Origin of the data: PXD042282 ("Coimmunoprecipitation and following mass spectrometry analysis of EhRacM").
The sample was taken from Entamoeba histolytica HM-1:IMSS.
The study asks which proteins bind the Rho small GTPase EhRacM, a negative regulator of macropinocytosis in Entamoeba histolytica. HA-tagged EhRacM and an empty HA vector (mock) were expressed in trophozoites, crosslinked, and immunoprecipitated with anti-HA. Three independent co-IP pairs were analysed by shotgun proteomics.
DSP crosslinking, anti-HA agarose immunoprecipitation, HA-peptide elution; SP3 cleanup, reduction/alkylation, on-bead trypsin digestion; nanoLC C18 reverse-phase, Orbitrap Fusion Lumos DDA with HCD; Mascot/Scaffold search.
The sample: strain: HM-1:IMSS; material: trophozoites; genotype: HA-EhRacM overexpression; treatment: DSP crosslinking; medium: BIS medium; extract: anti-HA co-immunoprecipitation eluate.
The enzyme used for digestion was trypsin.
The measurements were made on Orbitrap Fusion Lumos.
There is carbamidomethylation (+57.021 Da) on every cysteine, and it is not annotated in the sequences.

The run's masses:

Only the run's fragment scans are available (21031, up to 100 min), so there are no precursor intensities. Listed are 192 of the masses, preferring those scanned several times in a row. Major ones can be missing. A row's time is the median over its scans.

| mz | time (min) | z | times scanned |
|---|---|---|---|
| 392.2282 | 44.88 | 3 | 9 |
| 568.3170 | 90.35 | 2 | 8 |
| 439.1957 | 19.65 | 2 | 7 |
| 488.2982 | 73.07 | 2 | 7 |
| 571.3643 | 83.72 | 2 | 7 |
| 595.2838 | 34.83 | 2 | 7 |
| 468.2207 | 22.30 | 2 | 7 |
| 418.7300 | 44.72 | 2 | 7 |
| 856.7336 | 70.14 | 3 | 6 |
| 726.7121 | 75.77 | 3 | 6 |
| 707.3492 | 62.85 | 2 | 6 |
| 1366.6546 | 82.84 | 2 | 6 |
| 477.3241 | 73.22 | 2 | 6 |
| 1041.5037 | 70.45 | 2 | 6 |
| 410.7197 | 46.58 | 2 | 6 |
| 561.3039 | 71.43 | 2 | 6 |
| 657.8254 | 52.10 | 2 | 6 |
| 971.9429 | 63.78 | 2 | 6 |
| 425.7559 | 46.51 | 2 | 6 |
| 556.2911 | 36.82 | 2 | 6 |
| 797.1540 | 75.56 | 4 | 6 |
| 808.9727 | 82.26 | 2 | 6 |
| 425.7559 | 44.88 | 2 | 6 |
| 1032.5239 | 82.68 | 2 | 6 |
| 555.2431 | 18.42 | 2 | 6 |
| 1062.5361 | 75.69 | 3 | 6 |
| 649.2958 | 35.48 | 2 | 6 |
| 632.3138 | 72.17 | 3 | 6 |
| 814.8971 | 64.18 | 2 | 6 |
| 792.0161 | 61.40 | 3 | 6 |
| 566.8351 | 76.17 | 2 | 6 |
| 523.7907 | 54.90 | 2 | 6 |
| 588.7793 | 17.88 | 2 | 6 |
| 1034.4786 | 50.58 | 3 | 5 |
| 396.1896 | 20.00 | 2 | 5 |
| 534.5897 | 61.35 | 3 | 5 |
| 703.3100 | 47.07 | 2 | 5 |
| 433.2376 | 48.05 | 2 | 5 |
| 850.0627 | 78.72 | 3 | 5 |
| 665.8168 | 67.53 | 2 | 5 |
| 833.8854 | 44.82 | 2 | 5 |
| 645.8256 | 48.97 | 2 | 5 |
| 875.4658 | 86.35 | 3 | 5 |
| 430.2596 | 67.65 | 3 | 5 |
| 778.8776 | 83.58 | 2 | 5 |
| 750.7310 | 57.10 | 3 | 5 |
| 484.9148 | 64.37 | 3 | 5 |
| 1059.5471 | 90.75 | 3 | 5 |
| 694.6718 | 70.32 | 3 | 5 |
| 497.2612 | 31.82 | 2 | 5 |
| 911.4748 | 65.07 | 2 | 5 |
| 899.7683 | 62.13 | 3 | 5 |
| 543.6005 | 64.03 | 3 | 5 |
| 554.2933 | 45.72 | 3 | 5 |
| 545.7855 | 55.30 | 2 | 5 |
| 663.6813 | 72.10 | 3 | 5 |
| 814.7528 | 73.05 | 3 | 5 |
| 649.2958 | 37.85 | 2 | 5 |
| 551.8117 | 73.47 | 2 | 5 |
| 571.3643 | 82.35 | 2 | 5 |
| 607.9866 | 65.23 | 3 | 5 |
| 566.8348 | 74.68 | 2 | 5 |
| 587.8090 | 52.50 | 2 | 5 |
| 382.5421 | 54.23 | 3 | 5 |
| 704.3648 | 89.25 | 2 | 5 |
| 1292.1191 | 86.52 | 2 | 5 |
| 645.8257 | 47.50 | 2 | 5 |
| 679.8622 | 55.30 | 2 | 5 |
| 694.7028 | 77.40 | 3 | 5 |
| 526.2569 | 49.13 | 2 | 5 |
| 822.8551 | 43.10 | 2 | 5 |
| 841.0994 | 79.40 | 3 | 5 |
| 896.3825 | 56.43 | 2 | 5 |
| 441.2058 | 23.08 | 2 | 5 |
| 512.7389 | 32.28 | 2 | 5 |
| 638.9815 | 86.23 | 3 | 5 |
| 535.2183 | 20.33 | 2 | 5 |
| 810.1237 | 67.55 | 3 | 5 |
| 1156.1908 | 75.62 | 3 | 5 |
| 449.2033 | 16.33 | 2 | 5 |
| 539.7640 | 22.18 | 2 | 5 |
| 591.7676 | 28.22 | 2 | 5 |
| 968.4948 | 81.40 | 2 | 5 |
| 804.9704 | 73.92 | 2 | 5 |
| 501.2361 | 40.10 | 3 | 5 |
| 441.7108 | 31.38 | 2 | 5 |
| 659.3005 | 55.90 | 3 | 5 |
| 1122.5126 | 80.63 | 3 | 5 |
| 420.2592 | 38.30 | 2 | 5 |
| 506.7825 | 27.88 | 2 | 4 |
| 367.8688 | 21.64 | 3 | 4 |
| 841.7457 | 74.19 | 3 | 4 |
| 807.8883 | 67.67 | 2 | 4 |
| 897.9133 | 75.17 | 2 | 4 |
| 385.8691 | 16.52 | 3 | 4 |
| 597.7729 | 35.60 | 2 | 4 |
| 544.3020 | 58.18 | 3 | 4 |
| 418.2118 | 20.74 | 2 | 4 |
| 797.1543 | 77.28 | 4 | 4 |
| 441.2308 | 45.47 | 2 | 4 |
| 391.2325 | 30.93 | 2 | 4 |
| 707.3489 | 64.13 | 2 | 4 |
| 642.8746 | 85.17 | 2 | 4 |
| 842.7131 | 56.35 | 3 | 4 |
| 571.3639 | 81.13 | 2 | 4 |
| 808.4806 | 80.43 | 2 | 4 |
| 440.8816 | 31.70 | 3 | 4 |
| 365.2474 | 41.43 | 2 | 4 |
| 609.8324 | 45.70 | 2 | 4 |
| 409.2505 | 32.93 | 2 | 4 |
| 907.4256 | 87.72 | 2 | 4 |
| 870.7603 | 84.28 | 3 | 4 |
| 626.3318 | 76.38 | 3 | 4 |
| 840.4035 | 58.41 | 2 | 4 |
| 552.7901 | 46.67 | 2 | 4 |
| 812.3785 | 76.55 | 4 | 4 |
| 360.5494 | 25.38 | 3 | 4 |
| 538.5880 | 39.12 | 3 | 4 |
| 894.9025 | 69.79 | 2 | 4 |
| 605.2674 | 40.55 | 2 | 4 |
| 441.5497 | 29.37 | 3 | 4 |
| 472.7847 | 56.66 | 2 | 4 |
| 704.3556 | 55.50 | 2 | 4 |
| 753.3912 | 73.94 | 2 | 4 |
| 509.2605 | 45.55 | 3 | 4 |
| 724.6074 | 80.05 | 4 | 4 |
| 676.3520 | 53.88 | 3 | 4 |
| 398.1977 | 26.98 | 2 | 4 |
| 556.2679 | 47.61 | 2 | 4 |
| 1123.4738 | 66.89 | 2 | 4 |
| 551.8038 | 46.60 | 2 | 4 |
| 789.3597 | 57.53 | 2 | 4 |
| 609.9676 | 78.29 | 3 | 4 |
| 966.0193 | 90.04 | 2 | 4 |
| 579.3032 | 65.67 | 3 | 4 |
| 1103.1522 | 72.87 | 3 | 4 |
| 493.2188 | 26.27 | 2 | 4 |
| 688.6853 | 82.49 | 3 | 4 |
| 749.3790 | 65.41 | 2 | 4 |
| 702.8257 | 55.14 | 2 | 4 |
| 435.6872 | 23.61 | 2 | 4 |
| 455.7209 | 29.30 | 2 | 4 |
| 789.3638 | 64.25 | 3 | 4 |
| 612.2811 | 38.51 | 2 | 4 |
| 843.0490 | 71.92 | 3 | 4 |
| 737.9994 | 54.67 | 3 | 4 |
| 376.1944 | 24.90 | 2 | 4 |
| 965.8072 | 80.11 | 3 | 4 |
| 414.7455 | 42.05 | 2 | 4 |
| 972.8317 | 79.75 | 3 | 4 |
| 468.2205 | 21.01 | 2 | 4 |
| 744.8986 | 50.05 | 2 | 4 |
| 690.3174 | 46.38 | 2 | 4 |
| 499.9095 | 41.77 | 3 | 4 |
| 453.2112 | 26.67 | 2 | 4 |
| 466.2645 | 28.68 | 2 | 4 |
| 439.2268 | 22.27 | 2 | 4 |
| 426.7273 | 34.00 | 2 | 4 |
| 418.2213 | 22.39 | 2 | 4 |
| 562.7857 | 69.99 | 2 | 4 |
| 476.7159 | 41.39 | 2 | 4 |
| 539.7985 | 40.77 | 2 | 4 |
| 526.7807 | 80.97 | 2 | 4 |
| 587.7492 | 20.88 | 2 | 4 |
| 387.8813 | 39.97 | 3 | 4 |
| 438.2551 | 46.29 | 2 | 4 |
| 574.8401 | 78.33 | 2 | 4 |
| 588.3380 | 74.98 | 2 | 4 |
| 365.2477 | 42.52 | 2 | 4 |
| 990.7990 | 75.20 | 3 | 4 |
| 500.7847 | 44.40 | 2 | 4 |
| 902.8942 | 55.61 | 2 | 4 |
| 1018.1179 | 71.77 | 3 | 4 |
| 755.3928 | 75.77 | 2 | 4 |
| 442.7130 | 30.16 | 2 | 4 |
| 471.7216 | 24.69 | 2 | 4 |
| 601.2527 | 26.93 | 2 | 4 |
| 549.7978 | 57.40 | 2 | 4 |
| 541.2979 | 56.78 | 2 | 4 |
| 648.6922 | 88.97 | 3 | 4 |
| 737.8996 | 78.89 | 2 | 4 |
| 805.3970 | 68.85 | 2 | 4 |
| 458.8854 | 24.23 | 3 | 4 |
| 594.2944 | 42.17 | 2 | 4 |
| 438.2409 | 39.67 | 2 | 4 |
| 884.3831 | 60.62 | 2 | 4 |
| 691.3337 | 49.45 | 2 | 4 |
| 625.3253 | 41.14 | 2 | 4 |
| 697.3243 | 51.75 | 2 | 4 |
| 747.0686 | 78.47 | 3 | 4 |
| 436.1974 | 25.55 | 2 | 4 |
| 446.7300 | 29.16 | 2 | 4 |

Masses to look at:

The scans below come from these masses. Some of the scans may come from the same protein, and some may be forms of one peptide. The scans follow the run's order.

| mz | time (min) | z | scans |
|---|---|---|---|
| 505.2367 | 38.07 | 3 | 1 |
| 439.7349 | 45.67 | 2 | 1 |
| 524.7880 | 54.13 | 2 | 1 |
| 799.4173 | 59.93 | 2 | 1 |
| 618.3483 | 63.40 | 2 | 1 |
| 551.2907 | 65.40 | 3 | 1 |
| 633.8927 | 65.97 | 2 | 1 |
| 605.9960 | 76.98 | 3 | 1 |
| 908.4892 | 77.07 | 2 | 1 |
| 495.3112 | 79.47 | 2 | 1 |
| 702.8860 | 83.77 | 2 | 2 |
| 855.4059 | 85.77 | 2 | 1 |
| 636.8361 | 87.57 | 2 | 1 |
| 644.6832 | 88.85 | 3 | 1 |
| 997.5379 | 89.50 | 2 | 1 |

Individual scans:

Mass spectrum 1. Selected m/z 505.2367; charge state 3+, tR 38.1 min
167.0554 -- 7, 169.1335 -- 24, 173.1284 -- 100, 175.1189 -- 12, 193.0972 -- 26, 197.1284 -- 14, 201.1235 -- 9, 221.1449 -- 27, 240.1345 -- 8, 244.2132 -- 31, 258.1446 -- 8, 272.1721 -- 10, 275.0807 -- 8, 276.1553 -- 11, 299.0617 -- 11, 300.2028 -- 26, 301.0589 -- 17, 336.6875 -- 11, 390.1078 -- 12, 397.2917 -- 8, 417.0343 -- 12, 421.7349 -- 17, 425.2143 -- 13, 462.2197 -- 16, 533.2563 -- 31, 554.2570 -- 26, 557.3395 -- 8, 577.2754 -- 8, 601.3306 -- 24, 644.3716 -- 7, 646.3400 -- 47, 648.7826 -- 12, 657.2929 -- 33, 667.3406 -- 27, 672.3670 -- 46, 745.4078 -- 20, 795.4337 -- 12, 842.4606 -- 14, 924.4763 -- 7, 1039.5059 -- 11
Assigned peaks:
175.1189: y_1+ +R
425.2143: y_3+ +SY
554.2570: y_4+ +E
667.3406: y_5+ +I
795.4337: y_6+ +K
924.4763: y_7+ +E
1039.5059: y_8+ +D
577.2754: y_9++ +N
657.2929: y_10++ +C
201.1235: b_2+ +SI
648.7826: y_10-NH3++
173.1284: a_2+
390.1078: internal-CND
First choice: SICNDEKIESYR
Match probability: 99%
From: Uncharacterized protein (EHI_197320, C4LVE8)

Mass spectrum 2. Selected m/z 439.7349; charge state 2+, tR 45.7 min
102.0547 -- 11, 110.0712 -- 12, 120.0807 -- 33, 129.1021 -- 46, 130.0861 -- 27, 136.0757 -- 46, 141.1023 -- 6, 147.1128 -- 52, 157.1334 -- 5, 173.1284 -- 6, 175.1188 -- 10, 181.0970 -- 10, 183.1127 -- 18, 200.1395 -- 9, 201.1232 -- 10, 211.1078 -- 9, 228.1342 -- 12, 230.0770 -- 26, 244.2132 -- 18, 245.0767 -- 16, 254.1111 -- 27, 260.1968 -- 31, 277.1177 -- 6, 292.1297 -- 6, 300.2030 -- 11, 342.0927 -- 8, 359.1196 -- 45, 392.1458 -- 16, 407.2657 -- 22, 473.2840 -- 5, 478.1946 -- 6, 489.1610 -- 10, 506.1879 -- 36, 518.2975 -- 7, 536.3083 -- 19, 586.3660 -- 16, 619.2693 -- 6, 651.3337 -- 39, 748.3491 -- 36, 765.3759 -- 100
Assigned peaks:
147.1128: y_1+ +K
260.1968: y_2+ +I
407.2657: y_3+ +F
536.3083: y_4+ +E
651.3337: y_5+ +D
765.3759: y_6+ +N
228.1342: b_2+ +IN
619.2693: b_5+ +DEF
129.1021: y_1-H2O+
130.0861: y_1-NH3+
518.2975: y_4-H2O+
748.3491: y_6-NH3+
211.1078: b_2-NH3+
200.1395: a_2+
230.0770: internal-ND
245.0767: internal-DE
277.1177: internal-EF
359.1196: internal-NDE
392.1458: internal-DEF
506.1879: internal-NDEF
102.0547: immonium E
120.0807: immonium F
First choice: INDEFIK
Match probability: 99%
From: Uncharacterized protein (EHI_197320, C4LVE8)

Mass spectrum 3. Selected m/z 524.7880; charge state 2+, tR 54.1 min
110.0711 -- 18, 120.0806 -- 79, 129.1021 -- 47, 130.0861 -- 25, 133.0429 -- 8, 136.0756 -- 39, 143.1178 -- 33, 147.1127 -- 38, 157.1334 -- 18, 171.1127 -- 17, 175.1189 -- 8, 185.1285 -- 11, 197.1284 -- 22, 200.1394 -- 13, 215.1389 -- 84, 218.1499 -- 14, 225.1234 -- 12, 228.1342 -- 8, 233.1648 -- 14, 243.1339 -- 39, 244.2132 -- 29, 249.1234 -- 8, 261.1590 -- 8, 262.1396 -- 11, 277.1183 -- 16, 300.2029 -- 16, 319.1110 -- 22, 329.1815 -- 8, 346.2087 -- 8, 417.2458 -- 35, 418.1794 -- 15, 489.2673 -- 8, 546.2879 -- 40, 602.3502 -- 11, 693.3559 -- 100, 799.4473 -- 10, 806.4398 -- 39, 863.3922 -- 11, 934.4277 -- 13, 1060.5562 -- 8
Assigned peaks:
147.1127: y_1+ +K
218.1499: y_2+ +A
346.2087: y_3+ +Q
417.2458: y_4+ +A
546.2879: y_5+ +E
693.3559: y_6+ +F
806.4398: y_7+ +I
243.1339: b_2+ +EL
129.1021: y_1-H2O+
130.0861: y_1-NH3+
200.1394: y_2-H2O+
329.1815: y_3-NH3+
225.1234: b_2-H2O+
215.1389: a_2+
233.1648: internal-IF-CO
249.1234: internal-FE-CO
261.1590: internal-IF
277.1183: internal-FE
120.0806: immonium F
First choice: ELIFEAQAK
Match probability: 99%
From: Uncharacterized protein (EHI_197320, C4LVE8)

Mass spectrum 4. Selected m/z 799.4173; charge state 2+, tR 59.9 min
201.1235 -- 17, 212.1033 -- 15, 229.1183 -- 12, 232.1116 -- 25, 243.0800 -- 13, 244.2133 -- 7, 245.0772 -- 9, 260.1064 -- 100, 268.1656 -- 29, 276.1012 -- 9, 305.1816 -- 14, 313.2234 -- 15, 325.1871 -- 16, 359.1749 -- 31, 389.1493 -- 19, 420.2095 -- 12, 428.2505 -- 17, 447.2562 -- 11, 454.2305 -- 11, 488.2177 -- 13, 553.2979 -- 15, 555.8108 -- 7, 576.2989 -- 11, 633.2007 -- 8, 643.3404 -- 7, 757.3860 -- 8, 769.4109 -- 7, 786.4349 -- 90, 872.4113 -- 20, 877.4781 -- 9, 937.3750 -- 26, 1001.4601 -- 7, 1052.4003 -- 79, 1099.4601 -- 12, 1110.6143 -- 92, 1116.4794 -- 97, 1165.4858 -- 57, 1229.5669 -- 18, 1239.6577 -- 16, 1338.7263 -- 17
Assigned peaks:
447.2562: y_4+
576.2989: y_5+ +E
786.4349: y_7+ +PI
1110.6143: y_10+ +PNI
555.8108: y_10++
1239.6577: y_11+ +E
1338.7263: y_12+ +V
260.1064: b_2+ +VC
359.1749: b_3+ +V
488.2177: b_4+ +E
769.4109: y_7-NH3+
232.1116: a_2+
201.1235: internal-VE-CO
212.1033: internal-PN
229.1183: internal-VE
325.1871: internal-PNI
389.1493: internal-CVE
454.2305: internal-EPNI
553.2979: internal-PIENV
First choice: VCVEPNIPIENVSK
Match probability: 90%
From: Uncharacterized protein (EHI_197320, C4LVE8)

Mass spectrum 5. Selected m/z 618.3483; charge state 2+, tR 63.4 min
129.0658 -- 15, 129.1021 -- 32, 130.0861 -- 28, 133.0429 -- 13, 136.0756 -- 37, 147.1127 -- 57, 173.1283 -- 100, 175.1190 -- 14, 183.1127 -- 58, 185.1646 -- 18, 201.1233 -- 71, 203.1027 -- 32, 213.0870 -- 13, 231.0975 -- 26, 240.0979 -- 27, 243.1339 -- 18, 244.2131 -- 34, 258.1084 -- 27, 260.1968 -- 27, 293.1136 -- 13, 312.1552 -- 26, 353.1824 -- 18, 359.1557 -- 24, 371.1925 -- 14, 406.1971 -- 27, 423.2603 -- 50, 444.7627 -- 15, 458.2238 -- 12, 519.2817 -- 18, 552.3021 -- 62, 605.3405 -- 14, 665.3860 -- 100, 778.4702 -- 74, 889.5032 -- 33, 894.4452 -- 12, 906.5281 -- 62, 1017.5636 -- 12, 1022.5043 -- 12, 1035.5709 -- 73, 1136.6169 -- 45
Assigned peaks:
147.1127: y_1+ +K
260.1968: y_2+ +I
423.2603: y_3+ +Y
552.3021: y_4+ +E
665.3860: y_5+ +I
778.4702: y_6+ +I
906.5281: y_7+ +Q
1035.5709: y_8+ +E
1136.6169: y_9+ +T
201.1233: b_2+ +VT
458.2238: b_4+ +EQ
129.1021: y_1-H2O+
130.0861: y_1-NH3+
889.5032: y_7-NH3+
444.7627: y_7-H2O++
1017.5636: y_8-H2O+
183.1127: b_2-H2O+
312.1552: b_3-H2O+
173.1283: a_2+
203.1027: internal-TE-CO
213.0870: internal-TE-H2O
231.0975: internal-TE
240.0979: internal-EQ-H2O
243.1339: internal-IE
258.1084: internal-EQ
293.1136: internal-EY
353.1824: internal-EQI-H2O
359.1557: internal-TEQ
371.1925: internal-EQI
406.1971: internal-IEY
519.2817: internal-IIEY
136.0756: immonium Y
First choice: VTEQIIEYIK
Match probability: 99%
From: Uncharacterized protein (EHI_197320, C4LVE8)

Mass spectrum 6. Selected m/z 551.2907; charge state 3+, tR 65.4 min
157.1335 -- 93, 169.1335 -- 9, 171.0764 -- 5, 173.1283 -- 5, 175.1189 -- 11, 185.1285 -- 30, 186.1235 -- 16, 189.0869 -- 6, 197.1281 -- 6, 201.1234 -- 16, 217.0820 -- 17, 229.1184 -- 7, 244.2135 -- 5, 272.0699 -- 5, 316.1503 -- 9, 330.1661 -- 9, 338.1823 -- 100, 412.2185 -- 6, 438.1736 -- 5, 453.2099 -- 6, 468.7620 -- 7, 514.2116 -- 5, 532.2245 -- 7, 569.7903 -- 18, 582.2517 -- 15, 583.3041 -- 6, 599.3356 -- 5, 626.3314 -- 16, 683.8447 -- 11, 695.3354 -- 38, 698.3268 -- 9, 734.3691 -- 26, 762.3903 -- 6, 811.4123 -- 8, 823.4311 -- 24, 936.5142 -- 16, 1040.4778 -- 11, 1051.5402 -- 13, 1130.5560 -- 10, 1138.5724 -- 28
Assigned peaks:
175.1189: y_1+ +R
338.1823: y_2+ +Y
453.2099: y_3+ +D
582.2517: y_4+ +E
695.3354: y_5+ +L
823.4311: y_6+ +K
412.2185: y_6++
936.5142: y_7+ +L
468.7620: y_7++
1051.5402: y_8+ +D
1138.5724: y_9+ +S
569.7903: y_9++
626.3314: y_10++ +I
683.8447: y_11++ +D
734.3691: y_12++ +T
185.1285: b_2+ +AL
583.3041: b_6-H2O+
811.4123: b_8-H2O+
157.1335: a_2+
173.1283: internal-IS-CO
189.0869: internal-TD-CO
201.1234: internal-IS
217.0820: internal-TD
229.1184: internal-DI
316.1503: internal-DIS
330.1661: internal-LTD
First choice: ALTDISDLKLEDYR
Match probability: 99%
From: Uncharacterized protein (EHI_197320, C4LVE8)

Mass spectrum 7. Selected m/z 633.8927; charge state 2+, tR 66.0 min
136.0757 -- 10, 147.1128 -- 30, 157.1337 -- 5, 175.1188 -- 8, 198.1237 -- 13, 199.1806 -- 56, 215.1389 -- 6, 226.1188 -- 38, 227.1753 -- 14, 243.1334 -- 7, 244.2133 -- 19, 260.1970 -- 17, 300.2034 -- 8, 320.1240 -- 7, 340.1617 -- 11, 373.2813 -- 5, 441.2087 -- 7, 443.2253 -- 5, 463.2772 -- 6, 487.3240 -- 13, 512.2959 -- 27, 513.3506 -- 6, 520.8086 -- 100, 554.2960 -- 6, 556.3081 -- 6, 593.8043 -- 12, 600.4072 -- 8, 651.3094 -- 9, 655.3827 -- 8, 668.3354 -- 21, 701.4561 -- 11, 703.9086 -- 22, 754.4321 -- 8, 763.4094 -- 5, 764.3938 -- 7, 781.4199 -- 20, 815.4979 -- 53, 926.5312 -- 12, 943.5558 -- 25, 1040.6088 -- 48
Assigned peaks:
147.1128: y_1+ +K
260.1970: y_2+ +L
373.2813: y_3+ +I
487.3240: y_4+ +N
600.4072: y_5+ +I
701.4561: y_6+ +T
815.4979: y_7+ +N
943.5558: y_8+ +Q
1040.6088: y_9+ +P
520.8086: y_9++
227.1753: b_2+ +LL
926.5312: y_8-NH3+
463.2772: y_8-H2O++
512.2959: y_9-NH3++
199.1806: a_2+
198.1237: internal-PQ-CO
215.1389: internal-TI
226.1188: internal-PQ
340.1617: internal-PQN
441.2087: internal-PQNT
443.2253: internal-NTIN
554.2960: internal-PQNTI
668.3354: internal-PQNTIN
First choice: LLPQNTINILK
Match probability: 99%
From: Uncharacterized protein (EHI_197320, C4LVE8)

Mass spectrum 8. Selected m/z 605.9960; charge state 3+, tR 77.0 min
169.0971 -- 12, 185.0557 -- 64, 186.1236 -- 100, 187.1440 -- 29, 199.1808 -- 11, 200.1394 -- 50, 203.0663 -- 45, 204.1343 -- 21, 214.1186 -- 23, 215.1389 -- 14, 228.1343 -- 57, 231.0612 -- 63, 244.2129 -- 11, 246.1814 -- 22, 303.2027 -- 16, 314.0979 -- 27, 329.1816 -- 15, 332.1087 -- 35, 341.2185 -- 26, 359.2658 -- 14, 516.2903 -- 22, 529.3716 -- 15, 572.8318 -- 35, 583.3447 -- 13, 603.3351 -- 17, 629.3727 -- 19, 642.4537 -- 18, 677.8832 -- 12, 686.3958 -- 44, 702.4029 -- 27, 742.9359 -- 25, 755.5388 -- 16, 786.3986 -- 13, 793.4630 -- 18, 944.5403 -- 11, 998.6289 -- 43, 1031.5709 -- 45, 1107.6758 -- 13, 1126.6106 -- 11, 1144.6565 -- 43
Assigned peaks:
246.1814: y_2+ +VK
359.2658: y_3+ +I
603.3351: y_5+ +ED
702.4029: y_6+ +V
944.5403: y_8+ +NK
1031.5709: y_9+ +S
516.2903: y_9++
1144.6565: y_10+ +L
572.8318: y_10++
629.3727: y_11++ +I
686.3958: y_12++ +N
742.9359: y_13++ +L
793.4630: y_14++ +T
231.0612: b_2+ +DD
332.1087: b_3+ +T
677.8832: y_12-NH3++
314.0979: b_3-H2O+
203.0663: a_2+
187.1440: internal-TL-CO
200.1394: internal-LN-CO
215.1389: internal-TL
228.1343: internal-LN
329.1816: internal-TLN
341.2185: internal-LNI
First choice: DDTLNILSNKVEDIVK
Match probability: 99%
From: Uncharacterized protein (EHI_197320, C4LVE8)
Apparently also in the isolation window: NVDQLILLVGK, charge 2, m/z 606.37; its peaks: y_2+ 204.1343, b_2+ 214.1186, y_3+ 303.2027, y_5+ 529.3716, y_6+ 642.4537, y_7+ 755.5388, y_9+ 998.6289

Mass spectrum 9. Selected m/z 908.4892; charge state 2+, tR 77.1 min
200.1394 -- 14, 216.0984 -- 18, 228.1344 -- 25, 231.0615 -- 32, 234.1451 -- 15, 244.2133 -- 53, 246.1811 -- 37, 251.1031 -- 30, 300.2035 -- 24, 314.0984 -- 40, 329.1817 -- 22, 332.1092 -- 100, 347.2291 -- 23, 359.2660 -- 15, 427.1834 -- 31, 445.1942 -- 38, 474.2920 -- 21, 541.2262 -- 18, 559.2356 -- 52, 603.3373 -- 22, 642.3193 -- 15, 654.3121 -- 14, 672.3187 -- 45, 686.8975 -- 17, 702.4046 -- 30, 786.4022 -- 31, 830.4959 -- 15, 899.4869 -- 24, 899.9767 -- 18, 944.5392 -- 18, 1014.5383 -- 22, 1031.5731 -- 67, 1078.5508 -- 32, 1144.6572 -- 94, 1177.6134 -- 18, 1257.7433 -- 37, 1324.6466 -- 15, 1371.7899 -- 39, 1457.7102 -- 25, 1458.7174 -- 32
Same neutral mass as scan 8, at another charge and at about the same time. Shared peaks include that scan's b_3+, y_2+, y_3+, y_5+, y_6+, y_8+, y_9+ and y_10+.
Assigned peaks:
246.1811: y_2+ +VK
359.2660: y_3+ +I
474.2920: y_4+ +D
603.3373: y_5+ +E
702.4046: y_6+ +V
830.4959: y_7+ +K
944.5392: y_8+ +N
1031.5731: y_9+ +S
1144.6572: y_10+ +L
1257.7433: y_11+ +I
1371.7899: y_12+ +N
231.0615: b_2+ +DD
332.1092: b_3+ +T
445.1942: b_4+ +L
559.2356: b_5+ +N
672.3187: b_6+ +I
1457.7102: b_13+
1014.5383: y_9-NH3+
314.0984: b_3-H2O+
427.1834: b_4-H2O+
541.2262: b_5-H2O+
654.3121: b_6-H2O+
899.4869: precursor-H2O++
899.9767: precursor-NH3++
200.1394: internal-LN-CO
228.1344: internal-LN
329.1817: internal-TLN
1458.7174: b_13+ 13C
First choice: DDTLNILSNKVEDIVK
Match probability: 99%
From: Uncharacterized protein (EHI_197320, C4LVE8)
Apparently also in the isolation window: DYSQM(ox)VNM(ox)VEEILSK, charge 2, m/z 909.42; its peaks: y_2+ 234.1451, y_3+ 347.2291, y_9+ 1078.5508, y_10+ 1177.6134, y_11+ 1324.6466

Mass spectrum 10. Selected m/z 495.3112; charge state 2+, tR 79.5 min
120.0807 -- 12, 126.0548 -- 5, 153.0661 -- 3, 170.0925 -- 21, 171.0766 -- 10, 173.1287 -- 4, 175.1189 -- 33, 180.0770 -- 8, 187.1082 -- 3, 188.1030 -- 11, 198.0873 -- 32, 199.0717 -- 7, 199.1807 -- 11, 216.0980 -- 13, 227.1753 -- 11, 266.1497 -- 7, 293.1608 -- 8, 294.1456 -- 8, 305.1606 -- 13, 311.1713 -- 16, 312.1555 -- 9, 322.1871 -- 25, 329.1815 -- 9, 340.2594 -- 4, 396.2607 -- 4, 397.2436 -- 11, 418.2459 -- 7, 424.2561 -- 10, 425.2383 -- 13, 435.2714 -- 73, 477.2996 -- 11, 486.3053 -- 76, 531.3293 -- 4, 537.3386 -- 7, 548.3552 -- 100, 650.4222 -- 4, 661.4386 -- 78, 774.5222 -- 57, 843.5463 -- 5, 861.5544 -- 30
Assigned peaks:
175.1189: y_1+ +R
322.1871: y_2+ +F
435.2714: y_3+ +L
548.3552: y_4+ +L
661.4386: y_5+ +L
774.5222: y_6+ +L
861.5544: y_7+ +S
216.0980: b_2+ +QS
329.1815: b_3+ +L
305.1606: y_2-NH3+
418.2459: y_3-NH3+
531.3293: y_4-NH3+
843.5463: y_7-H2O+
198.0873: b_2-H2O+
199.0717: b_2-NH3+
311.1713: b_3-H2O+
312.1555: b_3-NH3+
424.2561: b_4-H2O+
425.2383: b_4-NH3+
537.3386: b_5-H2O+
650.4222: b_6-H2O+
188.1030: a_2+
486.3053: precursor-H2O++
199.1807: internal-LL-CO
227.1753: internal-LL
340.2594: internal-LLL
120.0807: immonium F
First choice: QSLLLLFR
Match probability: 99%
From: Uncharacterized protein (EHI_197320, C4LVE8)

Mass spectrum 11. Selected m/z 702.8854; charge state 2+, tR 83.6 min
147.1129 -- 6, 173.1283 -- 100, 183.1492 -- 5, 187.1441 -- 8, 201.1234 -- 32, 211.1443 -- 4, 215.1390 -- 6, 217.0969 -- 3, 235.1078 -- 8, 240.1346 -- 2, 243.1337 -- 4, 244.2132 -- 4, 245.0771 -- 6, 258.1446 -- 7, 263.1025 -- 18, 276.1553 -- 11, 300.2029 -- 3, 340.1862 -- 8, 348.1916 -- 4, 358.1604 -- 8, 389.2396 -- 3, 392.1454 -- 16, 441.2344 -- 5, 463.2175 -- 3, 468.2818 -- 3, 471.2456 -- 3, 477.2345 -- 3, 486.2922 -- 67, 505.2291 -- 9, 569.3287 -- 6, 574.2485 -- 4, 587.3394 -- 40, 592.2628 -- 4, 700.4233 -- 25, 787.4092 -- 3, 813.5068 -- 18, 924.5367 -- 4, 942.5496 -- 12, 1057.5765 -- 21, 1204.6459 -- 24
Assigned peaks:
147.1129: y_1+ +K
276.1553: y_2+ +E
389.2396: y_3+ +I
486.2922: y_4+ +P
587.3394: y_5+ +T
700.4233: y_6+ +I
813.5068: y_7+ +L
942.5496: y_8+ +E
1057.5765: y_9+ +D
1204.6459: y_10+ +F
201.1234: b_2+ +SI
348.1916: b_3+ +F
463.2175: b_4+ +D
592.2628: b_5+ +E
258.1446: y_2-H2O+
468.2818: y_4-H2O+
569.3287: y_5-H2O+
924.5367: y_8-H2O+
574.2485: b_5-H2O+
173.1283: a_2+
183.1492: internal-PI-CO
187.1441: internal-IT-CO
211.1443: internal-PI
215.1390: internal-IT
235.1078: internal-FD-CO
243.1337: internal-EL
245.0771: internal-DE
263.1025: internal-FD
340.1862: internal-PIE
358.1604: internal-DEL
392.1454: internal-FDE
441.2344: internal-TPIE
471.2456: internal-DELI
505.2291: internal-IFDE
First choice: SIFDELITPIEK
Match probability: 99%
From: Uncharacterized protein (EHI_197320, C4LVE8)

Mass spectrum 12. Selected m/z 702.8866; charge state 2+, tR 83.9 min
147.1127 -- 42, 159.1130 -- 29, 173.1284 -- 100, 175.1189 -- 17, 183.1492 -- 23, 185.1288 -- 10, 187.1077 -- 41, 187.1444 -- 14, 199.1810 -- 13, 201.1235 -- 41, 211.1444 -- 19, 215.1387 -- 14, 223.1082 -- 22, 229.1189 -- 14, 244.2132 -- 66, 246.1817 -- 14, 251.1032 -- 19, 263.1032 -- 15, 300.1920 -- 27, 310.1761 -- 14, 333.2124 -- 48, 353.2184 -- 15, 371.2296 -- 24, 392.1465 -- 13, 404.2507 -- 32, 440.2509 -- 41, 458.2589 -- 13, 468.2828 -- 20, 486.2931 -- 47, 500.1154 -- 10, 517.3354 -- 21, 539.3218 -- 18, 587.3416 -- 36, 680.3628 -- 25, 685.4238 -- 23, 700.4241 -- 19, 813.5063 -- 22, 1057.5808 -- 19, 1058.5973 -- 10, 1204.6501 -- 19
Same precursor as scan 11 and at about the same time. Shared peaks include scan 11's b_2+, y_1+, y_4+, y_5+, y_6+, y_7+, y_9+ and y_10+.
Assigned peaks:
147.1127: y_1+ +K
486.2931: y_4+ +PIE
587.3416: y_5+ +T
700.4241: y_6+ +I
813.5063: y_7+ +L
1057.5808: y_9+ +DE
1204.6501: y_10+ +F
201.1235: b_2+ +SI
371.2296: y_3-H2O+
468.2828: y_4-H2O+
173.1284: a_2+
392.1465: internal-FDE
First choice: SIFDELITPIEK
Match probability: 99%
From: Uncharacterized protein (EHI_197320, C4LVE8)

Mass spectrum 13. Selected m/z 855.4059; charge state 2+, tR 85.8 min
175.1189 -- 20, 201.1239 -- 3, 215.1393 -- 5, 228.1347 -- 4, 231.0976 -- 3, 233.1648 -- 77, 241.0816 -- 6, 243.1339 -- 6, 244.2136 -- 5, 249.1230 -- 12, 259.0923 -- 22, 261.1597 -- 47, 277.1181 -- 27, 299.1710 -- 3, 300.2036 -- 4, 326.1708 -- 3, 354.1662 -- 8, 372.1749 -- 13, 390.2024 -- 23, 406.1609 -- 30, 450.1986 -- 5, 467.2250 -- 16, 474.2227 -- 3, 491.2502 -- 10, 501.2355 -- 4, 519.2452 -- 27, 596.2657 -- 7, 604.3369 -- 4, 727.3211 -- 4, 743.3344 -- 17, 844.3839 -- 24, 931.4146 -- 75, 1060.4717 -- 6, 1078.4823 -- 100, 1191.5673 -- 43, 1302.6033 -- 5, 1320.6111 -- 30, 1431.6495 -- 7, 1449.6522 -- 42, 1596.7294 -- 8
Assigned peaks:
175.1189: y_1+ +R
467.2250: y_3+ +YE
596.2657: y_4+ +E
743.3344: y_5+ +F
844.3839: y_6+ +T
931.4146: y_7+ +S
1078.4823: y_8+ +F
1191.5673: y_9+ +L
1320.6111: y_10+ +E
1449.6522: y_11+ +E
1596.7294: y_12+ +F
261.1597: b_2+ +IF
390.2024: b_3+ +E
519.2452: b_4+ +E
450.1986: y_3-NH3+
1060.4717: y_8-H2O+
1302.6033: y_10-H2O+
1431.6495: y_11-H2O+
501.2355: b_4-H2O+
233.1648: a_2+
491.2502: a_4+
215.1393: internal-EL-CO
231.0976: internal-EE-CO
241.0816: internal-EE-H2O
243.1339: internal-EL
249.1230: internal-TF
259.0923: internal-EE
277.1181: internal-FE
354.1662: internal-EEL-H2O
372.1749: internal-EEL
406.1609: internal-FEE
First choice: IFEELFSTFEYER
Match probability: 99%
From: Uncharacterized protein (EHI_197320, C4LVE8)

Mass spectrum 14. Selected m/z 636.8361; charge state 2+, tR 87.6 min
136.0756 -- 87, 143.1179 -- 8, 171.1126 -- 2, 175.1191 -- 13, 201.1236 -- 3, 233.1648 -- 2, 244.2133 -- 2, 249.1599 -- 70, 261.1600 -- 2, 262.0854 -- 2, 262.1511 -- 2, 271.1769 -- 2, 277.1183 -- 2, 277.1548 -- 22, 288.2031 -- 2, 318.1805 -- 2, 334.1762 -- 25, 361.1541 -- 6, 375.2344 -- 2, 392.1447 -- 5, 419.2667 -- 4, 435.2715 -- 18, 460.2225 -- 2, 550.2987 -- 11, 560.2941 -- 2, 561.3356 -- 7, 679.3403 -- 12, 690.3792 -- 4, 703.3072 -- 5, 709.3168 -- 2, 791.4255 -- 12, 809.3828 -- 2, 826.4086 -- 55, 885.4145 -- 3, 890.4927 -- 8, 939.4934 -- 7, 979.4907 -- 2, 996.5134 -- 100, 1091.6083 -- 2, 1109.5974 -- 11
Assigned peaks:
175.1191: y_1+ +R
288.2031: y_2+ +L
435.2715: y_3+ +F
550.2987: y_4+ +D
679.3403: y_5+ +E
826.4086: y_6+ +F
939.4934: y_7+ +I
996.5134: y_8+ +G
1109.5974: y_9+ +L
277.1548: b_2+ +YL
334.1762: b_3+ +G
271.1769: y_2-NH3+
809.3828: y_6-NH3+
979.4907: y_8-NH3+
249.1599: a_2+
143.1179: internal-LG-CO
171.1126: internal-LG
233.1648: internal-IF-CO
261.1600: internal-IF
277.1183: internal-FE
318.1805: internal-GIF
392.1447: internal-FED
136.0756: immonium Y
First choice: YLGIFEDFLR
Match probability: 99%
From: Uncharacterized protein (EHI_197320, C4LVE8)
Apparently also in the isolation window: M(ox)NVVNELSIVTESVLSR, charge 3, m/z 636.00; its peaks: b_2+ 262.0854, y_2+ 262.1511, b_3+ 361.1541, y_3+ 375.2344, b_4+ 460.2225, y_5+ 561.3356, y_6+ 690.3792, b_6+ 703.3072, y_7+ 791.4255, y_8+ 890.4927

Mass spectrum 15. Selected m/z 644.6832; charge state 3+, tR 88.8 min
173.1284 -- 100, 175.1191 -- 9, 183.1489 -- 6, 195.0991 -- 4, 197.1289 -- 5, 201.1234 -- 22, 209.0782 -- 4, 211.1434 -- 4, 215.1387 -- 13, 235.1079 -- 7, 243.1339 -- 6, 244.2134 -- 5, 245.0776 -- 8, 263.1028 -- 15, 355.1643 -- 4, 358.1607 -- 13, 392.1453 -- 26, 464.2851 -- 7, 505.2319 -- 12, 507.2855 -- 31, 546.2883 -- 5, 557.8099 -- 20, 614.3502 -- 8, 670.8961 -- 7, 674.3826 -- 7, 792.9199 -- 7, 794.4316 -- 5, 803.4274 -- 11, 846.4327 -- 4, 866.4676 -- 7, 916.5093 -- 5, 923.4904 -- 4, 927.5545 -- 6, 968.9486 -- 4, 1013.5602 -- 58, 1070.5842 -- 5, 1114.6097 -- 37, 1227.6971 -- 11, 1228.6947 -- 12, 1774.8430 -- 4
Relative to scan 12, this peptide measures about 527.27 Da heavier. The peaks in common include scan 12's b_2+. Shifted by that mass: that scan's y_1+ to 674.3826 (y_5+ here), y_4+ to 1013.5602 (y_8+ here), y_5+ to 1114.6097 (y_9+ here), y_6+ to 1227.6971 (y_10+ here).
Assigned peaks:
175.1191: y_1+ +R
546.2883: y_4+ +EIE
674.3826: y_5+ +K
803.4274: y_6+ +E
916.5093: y_7+ +I
1013.5602: y_8+ +P
507.2855: y_8++
1114.6097: y_9+ +T
557.8099: y_9++
1227.6971: y_10+ +I
614.3502: y_10++
670.8961: y_11++ +L
866.4676: y_14++ +FDE
201.1234: b_2+ +SI
173.1284: a_2+
183.1489: internal-PI-CO
197.1289: internal-IT-H2O
211.1434: internal-PI
215.1387: internal-IT
235.1079: internal-FD-CO
243.1339: internal-EL
245.0776: internal-DE
263.1028: internal-FD
358.1607: internal-DEL
392.1453: internal-FDE
505.2319: internal-IFDE
1228.6947: y_10+ 13C
First choice: SIFDELITPIEKEIER
Match probability: 99%
From: Uncharacterized protein (EHI_197320, C4LVE8)

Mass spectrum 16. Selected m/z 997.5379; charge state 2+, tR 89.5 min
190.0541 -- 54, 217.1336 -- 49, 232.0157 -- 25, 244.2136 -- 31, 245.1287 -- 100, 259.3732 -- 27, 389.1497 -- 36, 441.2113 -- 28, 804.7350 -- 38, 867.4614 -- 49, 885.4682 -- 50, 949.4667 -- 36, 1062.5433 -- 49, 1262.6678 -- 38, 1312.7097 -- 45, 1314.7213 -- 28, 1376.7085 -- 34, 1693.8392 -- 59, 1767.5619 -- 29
Assigned peaks:
949.4667: y_8+
1062.5433: y_9+ +I
1262.6678: y_11+ +SL
1376.7085: y_12+ +N
867.4614: y_15++ +PFL
885.4682: y_8-CH4SO+
1312.7097: y_12-CH4SO+
First choice: FIPFLNSLIEM(ox)TQSPIK
Match probability: 90%
From: Uncharacterized protein (EHI_197320, C4LVE8)

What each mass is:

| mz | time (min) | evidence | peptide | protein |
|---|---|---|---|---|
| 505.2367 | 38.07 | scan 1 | SICNDEKIESYR | Uncharacterized protein (C4LVE8) |
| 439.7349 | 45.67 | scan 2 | INDEFIK | Uncharacterized protein (C4LVE8) |
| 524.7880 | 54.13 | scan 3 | ELIFEAQAK | Uncharacterized protein (C4LVE8) |
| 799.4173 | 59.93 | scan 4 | VCVEPNIPIENVSK | Uncharacterized protein (C4LVE8) |
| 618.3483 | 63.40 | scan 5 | VTEQIIEYIK | Uncharacterized protein (C4LVE8) |
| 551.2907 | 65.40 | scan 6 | ALTDISDLKLEDYR | Uncharacterized protein (C4LVE8) |
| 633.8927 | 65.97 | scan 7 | LLPQNTINILK | Uncharacterized protein (C4LVE8) |
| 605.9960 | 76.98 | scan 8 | DDTLNILSNKVEDIVK | Uncharacterized protein (C4LVE8) |
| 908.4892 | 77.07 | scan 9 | DDTLNILSNKVEDIVK | Uncharacterized protein (C4LVE8) |
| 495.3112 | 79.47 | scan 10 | QSLLLLFR | Uncharacterized protein (C4LVE8) |
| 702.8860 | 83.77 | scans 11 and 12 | SIFDELITPIEK | Uncharacterized protein (C4LVE8) |
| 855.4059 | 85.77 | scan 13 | IFEELFSTFEYER | Uncharacterized protein (C4LVE8) |
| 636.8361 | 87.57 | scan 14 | YLGIFEDFLR | Uncharacterized protein (C4LVE8) |
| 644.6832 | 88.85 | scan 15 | SIFDELITPIEKEIER | Uncharacterized protein (C4LVE8) |
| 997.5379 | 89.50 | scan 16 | FIPFLNSLIEM(ox)TQSPIK | Uncharacterized protein (C4LVE8) |

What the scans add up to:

- Scans 1, 2, 3, 4, 5, 6, 7, 8, 9, 10, 11, 12, 13, 14, 15 and 16: 14 peptides of Uncharacterized protein (EHI_197320, C4LVE8). These scans cover residues 31-40, 69-82, 122-134, 211-230, 239-312, 329-344 and 379-388 of its 573 residues.